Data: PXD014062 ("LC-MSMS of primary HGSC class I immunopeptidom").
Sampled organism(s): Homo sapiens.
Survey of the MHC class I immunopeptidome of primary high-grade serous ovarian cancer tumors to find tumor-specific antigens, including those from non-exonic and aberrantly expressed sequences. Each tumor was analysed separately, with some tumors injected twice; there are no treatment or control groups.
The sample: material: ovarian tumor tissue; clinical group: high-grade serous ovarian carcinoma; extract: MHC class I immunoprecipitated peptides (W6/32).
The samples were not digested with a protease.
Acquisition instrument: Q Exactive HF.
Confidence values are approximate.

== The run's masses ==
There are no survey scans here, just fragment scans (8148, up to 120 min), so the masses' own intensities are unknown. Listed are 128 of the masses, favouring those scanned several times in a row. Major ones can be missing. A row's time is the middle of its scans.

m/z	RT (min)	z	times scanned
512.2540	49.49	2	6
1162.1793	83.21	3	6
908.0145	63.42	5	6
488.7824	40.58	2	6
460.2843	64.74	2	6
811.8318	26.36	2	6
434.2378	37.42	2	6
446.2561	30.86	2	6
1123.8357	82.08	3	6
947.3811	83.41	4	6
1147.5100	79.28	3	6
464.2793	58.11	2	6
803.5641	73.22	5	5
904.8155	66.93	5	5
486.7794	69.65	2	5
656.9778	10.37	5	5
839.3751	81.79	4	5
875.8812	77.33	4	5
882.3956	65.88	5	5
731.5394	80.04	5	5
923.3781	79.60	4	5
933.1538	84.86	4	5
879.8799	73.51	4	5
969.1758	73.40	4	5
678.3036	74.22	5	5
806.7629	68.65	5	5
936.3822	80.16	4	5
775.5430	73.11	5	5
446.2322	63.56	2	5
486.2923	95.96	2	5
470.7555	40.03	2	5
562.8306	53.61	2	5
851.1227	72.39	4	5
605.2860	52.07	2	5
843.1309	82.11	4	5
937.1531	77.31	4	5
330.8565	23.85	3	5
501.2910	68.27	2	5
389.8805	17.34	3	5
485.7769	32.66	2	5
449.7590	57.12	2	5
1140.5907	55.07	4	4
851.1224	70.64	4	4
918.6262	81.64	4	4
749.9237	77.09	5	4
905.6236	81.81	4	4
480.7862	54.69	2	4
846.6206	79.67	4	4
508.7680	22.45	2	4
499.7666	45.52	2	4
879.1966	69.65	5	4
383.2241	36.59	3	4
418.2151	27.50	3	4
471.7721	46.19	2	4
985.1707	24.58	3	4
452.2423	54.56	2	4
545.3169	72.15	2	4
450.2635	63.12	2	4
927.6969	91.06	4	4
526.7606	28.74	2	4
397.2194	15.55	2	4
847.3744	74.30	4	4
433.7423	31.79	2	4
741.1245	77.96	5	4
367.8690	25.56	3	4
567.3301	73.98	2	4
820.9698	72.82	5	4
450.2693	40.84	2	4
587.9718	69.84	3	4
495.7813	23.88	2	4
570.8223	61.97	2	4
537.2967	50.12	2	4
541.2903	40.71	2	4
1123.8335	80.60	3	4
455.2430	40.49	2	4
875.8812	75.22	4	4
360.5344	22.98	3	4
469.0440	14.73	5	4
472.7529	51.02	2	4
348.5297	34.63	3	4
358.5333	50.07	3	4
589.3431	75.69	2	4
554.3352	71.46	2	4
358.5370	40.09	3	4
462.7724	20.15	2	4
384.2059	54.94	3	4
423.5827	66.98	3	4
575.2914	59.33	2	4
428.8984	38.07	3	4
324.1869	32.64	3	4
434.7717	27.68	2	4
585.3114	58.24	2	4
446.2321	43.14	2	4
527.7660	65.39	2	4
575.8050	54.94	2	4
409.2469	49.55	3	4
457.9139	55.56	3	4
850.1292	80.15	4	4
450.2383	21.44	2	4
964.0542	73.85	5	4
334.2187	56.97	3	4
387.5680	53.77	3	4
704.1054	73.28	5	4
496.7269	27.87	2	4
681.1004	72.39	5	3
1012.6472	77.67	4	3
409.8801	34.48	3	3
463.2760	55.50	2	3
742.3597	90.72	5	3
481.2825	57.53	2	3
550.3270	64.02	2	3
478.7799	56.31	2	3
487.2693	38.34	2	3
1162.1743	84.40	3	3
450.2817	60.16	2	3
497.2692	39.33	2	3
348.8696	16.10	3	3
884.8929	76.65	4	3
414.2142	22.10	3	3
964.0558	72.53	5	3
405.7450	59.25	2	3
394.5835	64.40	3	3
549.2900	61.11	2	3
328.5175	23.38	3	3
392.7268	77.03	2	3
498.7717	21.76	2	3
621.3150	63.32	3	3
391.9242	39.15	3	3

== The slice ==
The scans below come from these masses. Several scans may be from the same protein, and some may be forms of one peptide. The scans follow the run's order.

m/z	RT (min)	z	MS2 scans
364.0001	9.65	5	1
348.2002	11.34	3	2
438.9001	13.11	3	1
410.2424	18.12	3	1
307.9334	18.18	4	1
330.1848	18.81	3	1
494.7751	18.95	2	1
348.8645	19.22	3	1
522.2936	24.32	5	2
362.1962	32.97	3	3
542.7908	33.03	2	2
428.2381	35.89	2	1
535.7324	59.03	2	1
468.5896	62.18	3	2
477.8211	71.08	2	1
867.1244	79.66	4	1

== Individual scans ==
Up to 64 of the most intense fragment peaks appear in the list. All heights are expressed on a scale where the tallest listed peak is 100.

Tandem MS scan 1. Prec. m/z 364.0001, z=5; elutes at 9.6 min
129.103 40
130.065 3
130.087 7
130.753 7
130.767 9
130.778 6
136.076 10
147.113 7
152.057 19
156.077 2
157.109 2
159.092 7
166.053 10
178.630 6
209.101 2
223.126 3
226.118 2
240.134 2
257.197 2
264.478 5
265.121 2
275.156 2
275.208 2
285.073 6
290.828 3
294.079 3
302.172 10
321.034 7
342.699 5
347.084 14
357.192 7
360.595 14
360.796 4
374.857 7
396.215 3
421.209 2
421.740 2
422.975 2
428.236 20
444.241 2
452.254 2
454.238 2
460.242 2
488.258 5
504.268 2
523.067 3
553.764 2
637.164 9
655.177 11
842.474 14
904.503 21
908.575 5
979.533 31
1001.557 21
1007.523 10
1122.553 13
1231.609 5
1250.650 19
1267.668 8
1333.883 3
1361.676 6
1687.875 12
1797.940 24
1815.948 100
Peak annotations: {"147.113": "y1", "275.208": "y2", "157.109": "b2++", "428.236": "b3", "342.699": "b5++", "290.828": "b6+++", "1007.523": "b7", "504.268": "b7++", "1122.553": "b8", "374.857": "b8+++", "1250.650": "b9", "460.242": "b10+++", "129.103": "y1-H2O", "130.087": "y1-NH3", "257.197": "y2-H2O", "275.156": "y4-NH3++", "1361.676": "b10-NH3", "979.533": "a7", "360.595": "parent-NH3^5", "136.076": "imm Y", "159.092": "imm W", "360.796": "parent-NH3^5 isotope"}
Ranking: {"RRDQKWHDKQYKK": "99%"}
Protein: Small ribosomal subunit protein uS12 (RPS23, P62266)

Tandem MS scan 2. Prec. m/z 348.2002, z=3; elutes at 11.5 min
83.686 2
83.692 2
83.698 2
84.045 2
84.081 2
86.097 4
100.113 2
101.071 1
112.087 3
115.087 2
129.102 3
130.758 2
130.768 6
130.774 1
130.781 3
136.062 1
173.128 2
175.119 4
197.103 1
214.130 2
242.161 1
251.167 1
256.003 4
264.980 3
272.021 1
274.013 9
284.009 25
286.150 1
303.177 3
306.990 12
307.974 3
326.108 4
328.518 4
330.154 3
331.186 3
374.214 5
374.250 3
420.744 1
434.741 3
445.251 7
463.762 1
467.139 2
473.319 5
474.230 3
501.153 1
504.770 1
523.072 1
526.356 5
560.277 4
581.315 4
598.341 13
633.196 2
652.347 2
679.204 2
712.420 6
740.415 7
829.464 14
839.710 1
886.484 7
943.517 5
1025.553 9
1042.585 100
Peak annotations: {"175.119": "y1", "303.177": "y2", "374.214": "y3", "445.251": "y4", "560.277": "y5", "829.464": "y7", "214.130": "b2", "242.161": "b4++", "598.341": "b5", "740.415": "b7", "434.741": "b8++", "286.150": "y2-NH3", "197.103": "b2-NH3", "581.315": "b5-NH3", "652.347": "b6-NH3", "712.420": "a7", "1042.585": "parent", "84.045": "imm Q-NH3", "86.097": "imm L/I", "101.071": "imm Q", "112.087": "imm R-NH3"}
Ranking: {"GRLRDAAQR": "99%"}
Protein: E3 ubiquitin-protein ligase RNF213 (RNF213, Q63HN8)

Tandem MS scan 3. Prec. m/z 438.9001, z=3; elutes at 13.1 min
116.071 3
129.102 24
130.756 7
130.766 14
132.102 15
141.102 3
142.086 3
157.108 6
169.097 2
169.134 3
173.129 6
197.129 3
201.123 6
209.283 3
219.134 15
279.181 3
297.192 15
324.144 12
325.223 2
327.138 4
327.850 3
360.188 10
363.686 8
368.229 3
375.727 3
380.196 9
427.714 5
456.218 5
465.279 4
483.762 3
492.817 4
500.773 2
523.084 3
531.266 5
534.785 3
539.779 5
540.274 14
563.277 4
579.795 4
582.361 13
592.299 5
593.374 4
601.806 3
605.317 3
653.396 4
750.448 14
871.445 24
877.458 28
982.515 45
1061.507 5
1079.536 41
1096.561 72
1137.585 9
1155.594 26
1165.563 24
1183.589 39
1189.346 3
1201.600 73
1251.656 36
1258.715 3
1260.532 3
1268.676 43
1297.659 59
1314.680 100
Peak annotations: {"132.102": "y1", "219.134": "y2", "531.266": "y9++", "579.795": "y10++", "456.218": "b4", "363.686": "b6++", "427.714": "b7++", "982.515": "b8", "1096.561": "b9", "1183.589": "b10", "592.299": "b10++", "201.123": "y2-H2O", "1079.536": "b9-NH3", "539.779": "b9-H2O++", "540.274": "b9-NH3++", "1155.594": "a10", "1314.680": "parent"}
Ranking: {"RPSDRNQKNSL": "99%"}
Protein: Rho GTPase-activating protein 35 (ARHGAP35, Q9NRY4)

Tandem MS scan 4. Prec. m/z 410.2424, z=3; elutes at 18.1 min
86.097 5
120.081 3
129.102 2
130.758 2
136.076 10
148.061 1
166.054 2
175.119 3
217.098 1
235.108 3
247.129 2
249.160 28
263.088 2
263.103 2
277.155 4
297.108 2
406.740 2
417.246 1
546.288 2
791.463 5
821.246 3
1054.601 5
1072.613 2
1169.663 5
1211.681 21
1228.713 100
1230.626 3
Peak annotations: {"175.119": "y1", "417.246": "y3", "546.288": "y4", "1072.613": "y8", "406.740": "b6++", "1054.601": "b8", "1228.713": "parent", "86.097": "imm L/I"}
Ranking: {"RRLKEEIER": "90%"}
Protein: Caldesmon (CALD1, Q05682)

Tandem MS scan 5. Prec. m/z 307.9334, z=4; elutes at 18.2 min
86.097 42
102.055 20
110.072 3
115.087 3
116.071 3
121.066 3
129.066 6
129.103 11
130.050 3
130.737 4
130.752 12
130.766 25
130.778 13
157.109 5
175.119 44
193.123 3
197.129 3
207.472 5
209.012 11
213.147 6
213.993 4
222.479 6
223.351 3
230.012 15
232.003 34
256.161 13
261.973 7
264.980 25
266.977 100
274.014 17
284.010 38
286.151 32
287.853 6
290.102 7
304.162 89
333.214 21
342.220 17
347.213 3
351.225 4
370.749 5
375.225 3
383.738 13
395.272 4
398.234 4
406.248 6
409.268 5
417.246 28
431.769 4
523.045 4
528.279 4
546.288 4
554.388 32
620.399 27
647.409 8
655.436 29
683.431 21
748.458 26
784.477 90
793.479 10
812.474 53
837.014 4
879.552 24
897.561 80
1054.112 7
The same neutral mass as scan 4, at another charge and at about the same time. The peaks in common include scan 4's y1, y3 and y4.
Peak annotations: {"175.119": "y1", "304.162": "y2", "417.246": "y3", "546.288": "y4", "157.109": "b2++", "554.388": "b4", "683.431": "b5", "342.220": "b5++", "812.474": "b6", "286.151": "y2-H2O", "528.279": "y4-H2O", "409.268": "b3-NH3", "333.214": "b5-H2O++", "655.436": "a5", "784.477": "a6", "86.097": "imm L/I", "102.055": "imm E"}
Ranking: {"RRLKEEIER": "90%", "KRRLEELER": "10%"}
Another sequence also explains some of the peaks.
Protein: Caldesmon (CALD1, Q05682)

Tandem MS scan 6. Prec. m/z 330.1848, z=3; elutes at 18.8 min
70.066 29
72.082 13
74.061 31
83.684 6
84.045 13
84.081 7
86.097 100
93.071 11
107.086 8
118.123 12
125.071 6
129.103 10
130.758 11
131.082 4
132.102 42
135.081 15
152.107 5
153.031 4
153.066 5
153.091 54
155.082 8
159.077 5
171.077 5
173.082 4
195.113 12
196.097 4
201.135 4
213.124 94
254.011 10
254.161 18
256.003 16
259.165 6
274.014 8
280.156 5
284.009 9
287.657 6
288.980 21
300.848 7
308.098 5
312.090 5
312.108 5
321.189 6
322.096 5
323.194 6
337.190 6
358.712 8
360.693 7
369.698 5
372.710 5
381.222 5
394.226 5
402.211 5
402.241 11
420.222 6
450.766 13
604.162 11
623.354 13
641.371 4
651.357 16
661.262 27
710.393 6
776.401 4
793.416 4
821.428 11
Peak annotations: {"132.102": "y1", "254.161": "b2", "651.357": "b6-H2O", "369.698": "b7-H2O++", "420.222": "b8-H2O++", "70.066": "imm P", "74.061": "imm T", "84.045": "imm E-H2O", "84.081": "imm K-NH3", "86.097": "imm L/I"}
Ranking: {"RPKEGTSTL": "80%", "something unlisted": "20%"}
Protein: Sorting nexin-11 (SNX11, Q9Y5W9), if the peptide is right

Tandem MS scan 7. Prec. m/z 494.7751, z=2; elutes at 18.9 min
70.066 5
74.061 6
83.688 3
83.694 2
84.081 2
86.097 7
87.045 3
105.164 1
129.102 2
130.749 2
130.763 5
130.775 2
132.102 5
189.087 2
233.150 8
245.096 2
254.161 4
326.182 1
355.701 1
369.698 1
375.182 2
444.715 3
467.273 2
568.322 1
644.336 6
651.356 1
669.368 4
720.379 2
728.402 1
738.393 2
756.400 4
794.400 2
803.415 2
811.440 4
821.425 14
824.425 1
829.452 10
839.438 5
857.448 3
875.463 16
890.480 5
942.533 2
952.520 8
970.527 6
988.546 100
Peak annotations: {"132.102": "y1", "233.150": "y2", "254.161": "b2", "568.322": "b5", "669.368": "b6", "756.400": "b7", "857.448": "b8", "651.356": "b6-H2O", "326.182": "b6-H2O++", "738.393": "b7-H2O", "369.698": "b7-H2O++", "839.438": "b8-H2O", "728.402": "a7", "829.452": "a8", "988.546": "parent", "70.066": "imm P", "74.061": "imm T", "84.081": "imm K-NH3", "86.097": "imm L/I"}
Ranking: {"RPKEGTSTL": "99%"}
Protein: Sorting nexin-11 (SNX11, Q9Y5W9)

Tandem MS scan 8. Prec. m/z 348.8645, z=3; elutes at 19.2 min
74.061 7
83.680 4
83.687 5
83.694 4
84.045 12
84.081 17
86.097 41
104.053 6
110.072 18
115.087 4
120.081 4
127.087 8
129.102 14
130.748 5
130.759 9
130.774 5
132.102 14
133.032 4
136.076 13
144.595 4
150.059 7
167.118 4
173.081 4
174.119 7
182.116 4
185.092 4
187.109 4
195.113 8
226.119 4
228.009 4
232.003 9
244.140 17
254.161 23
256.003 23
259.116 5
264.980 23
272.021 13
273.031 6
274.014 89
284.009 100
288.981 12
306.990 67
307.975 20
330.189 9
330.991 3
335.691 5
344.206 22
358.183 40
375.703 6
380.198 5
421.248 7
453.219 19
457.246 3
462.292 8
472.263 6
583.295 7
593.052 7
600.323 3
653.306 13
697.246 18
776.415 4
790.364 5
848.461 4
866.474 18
Peak annotations: {"132.102": "y1", "462.292": "y4", "344.206": "y6++", "244.140": "b2", "358.183": "b3", "583.295": "b5", "457.246": "b8++", "335.691": "y6-NH3++", "330.189": "a3", "74.061": "imm T", "84.045": "imm Q-NH3", "84.081": "imm K-NH3", "86.097": "imm L/I"}
Ranking: {"SRNPQKTTL": "95%"}
Protein: Metalloreductase STEAP4 (STEAP4, Q687X5)

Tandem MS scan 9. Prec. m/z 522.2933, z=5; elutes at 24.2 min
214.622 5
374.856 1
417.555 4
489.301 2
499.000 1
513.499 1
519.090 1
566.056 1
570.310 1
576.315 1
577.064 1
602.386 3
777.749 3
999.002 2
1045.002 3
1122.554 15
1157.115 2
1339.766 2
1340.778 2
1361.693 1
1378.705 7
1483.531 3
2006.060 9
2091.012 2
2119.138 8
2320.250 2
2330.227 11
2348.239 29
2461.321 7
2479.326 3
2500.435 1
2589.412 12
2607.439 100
Peak annotations: {"489.301": "y5", "602.386": "y6", "214.622": "b3++", "1122.554": "b8", "374.856": "b8+++", "417.555": "b9+++", "1378.705": "b10", "2006.060": "b15", "2119.138": "b16", "2348.239": "b19", "2461.321": "b20", "1340.778": "y12-NH3", "2330.227": "b19-H2O", "2320.250": "a19", "2607.439": "parent"}
Ranking: {"RRDQKWHDKQYKKAHLGTALK": "90%"}
Protein: Small ribosomal subunit protein uS12 (RPS23, P62266)

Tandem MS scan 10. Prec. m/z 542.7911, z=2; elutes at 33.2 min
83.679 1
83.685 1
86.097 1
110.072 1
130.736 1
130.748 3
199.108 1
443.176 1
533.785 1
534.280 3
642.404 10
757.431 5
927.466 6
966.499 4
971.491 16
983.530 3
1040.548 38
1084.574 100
Peak annotations: {"642.404": "y5", "757.431": "y6", "983.530": "y8", "199.108": "b2", "443.176": "b4", "966.499": "y8-NH3", "533.785": "parent-H2O++", "534.280": "parent-NH3++", "1084.574": "parent", "86.097": "imm L/I"}
Ranking: {"TPEDRRPTL": "99%"}
Protein: Tensin-1 (TNS1, Q9HBL0)

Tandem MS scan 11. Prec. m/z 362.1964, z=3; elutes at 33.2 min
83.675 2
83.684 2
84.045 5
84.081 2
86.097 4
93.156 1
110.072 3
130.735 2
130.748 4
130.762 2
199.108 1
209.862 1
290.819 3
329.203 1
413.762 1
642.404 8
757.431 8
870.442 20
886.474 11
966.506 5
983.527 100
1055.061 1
Same neutral mass as scan 10, at another charge and at about the same time. The peaks in common include scan 10's b2, y5, y6 and y8.
Peak annotations: {"642.404": "y5", "757.431": "y6", "886.474": "y7", "983.527": "y8", "199.108": "b2", "966.506": "y8-NH3", "84.045": "imm E-H2O", "86.097": "imm L/I"}
Ranking: {"TPEDRRPTL": "99%"}
Protein: Tensin-1 (TNS1, Q9HBL0)

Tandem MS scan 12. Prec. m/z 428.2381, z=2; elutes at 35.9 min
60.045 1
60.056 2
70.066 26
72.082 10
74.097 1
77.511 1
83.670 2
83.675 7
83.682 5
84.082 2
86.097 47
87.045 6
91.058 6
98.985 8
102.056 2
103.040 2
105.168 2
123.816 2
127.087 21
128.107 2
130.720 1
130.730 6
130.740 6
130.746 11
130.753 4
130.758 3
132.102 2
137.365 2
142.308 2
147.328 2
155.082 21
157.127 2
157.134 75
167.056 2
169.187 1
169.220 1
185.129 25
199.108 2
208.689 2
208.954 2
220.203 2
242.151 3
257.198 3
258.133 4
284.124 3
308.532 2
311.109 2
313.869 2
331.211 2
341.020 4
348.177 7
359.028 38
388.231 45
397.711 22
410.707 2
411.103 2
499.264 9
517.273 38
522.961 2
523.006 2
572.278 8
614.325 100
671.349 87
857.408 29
Peak annotations: {"331.211": "y3", "388.231": "y4", "517.273": "y5", "614.325": "y6", "671.349": "y7", "185.129": "b2", "242.151": "b3", "499.264": "y5-H2O", "157.134": "a2", "127.087": "internal GP-CO", "155.082": "internal GP", "284.124": "internal GPE", "70.066": "imm P", "72.082": "imm V", "86.097": "imm L/I", "102.056": "imm E"}
Ranking: {"ALGPEGGRV": "99%"}
Protein: Transcription factor SOX-17 (SOX17, Q9H6I2)

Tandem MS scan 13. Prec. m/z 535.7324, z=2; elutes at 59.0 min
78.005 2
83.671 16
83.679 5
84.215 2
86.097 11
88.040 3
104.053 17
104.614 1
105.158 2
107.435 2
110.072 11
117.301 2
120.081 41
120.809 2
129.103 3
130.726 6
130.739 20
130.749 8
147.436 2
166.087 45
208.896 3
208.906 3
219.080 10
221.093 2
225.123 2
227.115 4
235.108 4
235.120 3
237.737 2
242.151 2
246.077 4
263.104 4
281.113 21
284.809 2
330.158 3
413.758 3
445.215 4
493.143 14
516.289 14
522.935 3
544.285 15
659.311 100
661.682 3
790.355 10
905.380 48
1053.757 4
Peak annotations: {"166.087": "y1", "281.113": "y2", "445.215": "b4", "544.285": "b5", "659.311": "b6", "330.158": "b6++", "790.355": "b7", "905.380": "b8", "263.104": "y2-H2O", "227.115": "b2-NH3", "516.289": "a5", "88.040": "imm D", "104.053": "imm M", "120.081": "imm F"}
Ranking: {"SRSNVDMDF": "99%"}
Protein: Coagulation factor XIII A chain (F13A1, P00488)

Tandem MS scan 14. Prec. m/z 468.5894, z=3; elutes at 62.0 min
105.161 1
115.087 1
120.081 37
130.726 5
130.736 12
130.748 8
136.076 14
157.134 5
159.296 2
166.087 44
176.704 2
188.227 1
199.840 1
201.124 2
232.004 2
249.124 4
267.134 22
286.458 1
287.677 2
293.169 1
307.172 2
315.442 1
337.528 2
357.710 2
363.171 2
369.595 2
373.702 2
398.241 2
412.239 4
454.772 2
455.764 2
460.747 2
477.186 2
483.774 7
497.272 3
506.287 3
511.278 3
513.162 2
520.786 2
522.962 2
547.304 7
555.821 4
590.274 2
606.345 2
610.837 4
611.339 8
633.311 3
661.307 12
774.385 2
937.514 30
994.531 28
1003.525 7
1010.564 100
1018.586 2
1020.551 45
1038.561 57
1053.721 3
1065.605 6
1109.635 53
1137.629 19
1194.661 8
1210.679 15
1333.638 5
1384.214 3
Peak annotations: {"166.087": "y1", "267.134": "y2", "307.172": "b4++", "412.239": "b6++", "937.514": "b7", "1038.561": "b8", "1137.629": "b9", "249.124": "y2-H2O", "460.747": "b7-NH3++", "1020.551": "b8-H2O", "610.837": "b10-H2O++", "1010.564": "a8", "1109.635": "a9", "201.124": "internal TV", "120.081": "imm F", "136.076": "imm Y"}
Ranking: {"RRHYPLNTVTF": "99%"}
Protein: Tensin-1 (TNS1, Q9HBL0)

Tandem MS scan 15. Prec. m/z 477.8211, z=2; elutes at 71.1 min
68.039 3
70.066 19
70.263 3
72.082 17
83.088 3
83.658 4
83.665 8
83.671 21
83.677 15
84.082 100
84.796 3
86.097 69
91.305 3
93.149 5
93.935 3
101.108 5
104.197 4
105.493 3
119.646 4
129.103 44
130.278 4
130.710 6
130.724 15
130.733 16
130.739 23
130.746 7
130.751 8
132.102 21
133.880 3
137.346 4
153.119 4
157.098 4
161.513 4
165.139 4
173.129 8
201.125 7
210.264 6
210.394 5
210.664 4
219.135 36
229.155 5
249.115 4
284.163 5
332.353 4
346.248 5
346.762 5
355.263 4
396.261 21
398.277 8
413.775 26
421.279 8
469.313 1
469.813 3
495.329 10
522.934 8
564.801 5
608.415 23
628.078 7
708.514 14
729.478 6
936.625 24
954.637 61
Peak annotations: {"132.102": "y1", "219.135": "y2", "413.775": "y8++", "396.261": "b4", "201.125": "y2-H2O", "101.108": "a1", "469.313": "parent-NH3++", "954.637": "parent", "398.277": "internal GLKV", "495.329": "internal PGLKV", "608.415": "internal PGLKVL", "70.066": "imm P", "72.082": "imm V", "84.082": "imm K-NH3", "86.097": "imm L/I"}
Ranking: {"KPGLKVLSI": "80%", "something unlisted": "20%"}
Protein: Monocyte differentiation antigen CD14 (CD14, P08571), if the peptide is right

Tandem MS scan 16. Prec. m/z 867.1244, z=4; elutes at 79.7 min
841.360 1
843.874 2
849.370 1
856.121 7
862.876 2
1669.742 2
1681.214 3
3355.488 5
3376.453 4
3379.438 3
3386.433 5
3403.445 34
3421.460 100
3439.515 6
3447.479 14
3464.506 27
Peak annotations: -
Ranking: no confident match

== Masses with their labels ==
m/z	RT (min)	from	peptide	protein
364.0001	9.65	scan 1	RRDQKWHDKQYKK	RPS23
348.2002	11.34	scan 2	GRLRDAAQR	RNF213
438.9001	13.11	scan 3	RPSDRNQKNSL	ARHGAP35
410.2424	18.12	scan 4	RRLKEEIER	CALD1
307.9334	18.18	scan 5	RRLKEEIER	CALD1
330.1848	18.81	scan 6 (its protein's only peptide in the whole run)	RPKEGTSTL (uncertain)	SNX11, if the peptide is right (rests on one peptide)
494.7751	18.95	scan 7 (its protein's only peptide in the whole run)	RPKEGTSTL	SNX11 (rests on one peptide)
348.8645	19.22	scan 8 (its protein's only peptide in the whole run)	SRNPQKTTL	STEAP4 (rests on one peptide)
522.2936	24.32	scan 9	RRDQKWHDKQYKKAHLGTALK	RPS23
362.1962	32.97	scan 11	TPEDRRPTL	TNS1
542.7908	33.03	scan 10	TPEDRRPTL	TNS1
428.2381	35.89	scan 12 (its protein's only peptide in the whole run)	ALGPEGGRV	SOX17 (rests on one peptide)
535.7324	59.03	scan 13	SRSNVDMDF	F13A1
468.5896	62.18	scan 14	RRHYPLNTVTF	TNS1
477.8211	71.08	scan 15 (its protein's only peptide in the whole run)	KPGLKVLSI (uncertain)	CD14, if the peptide is right (rests on one peptide)
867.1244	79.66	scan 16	no label	-

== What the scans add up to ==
- Scans 1 and 9: 2 peptides of Small ribosomal subunit protein uS12 (RPS23, P62266). These scans cover residues 17-37 of its 143 residues.
- Scans 10, 11 and 14: 2 peptides of Tensin-1 (TNS1, Q9HBL0). These scans cover residues 1432-1440 and 1762-1772 of its 1839 residues.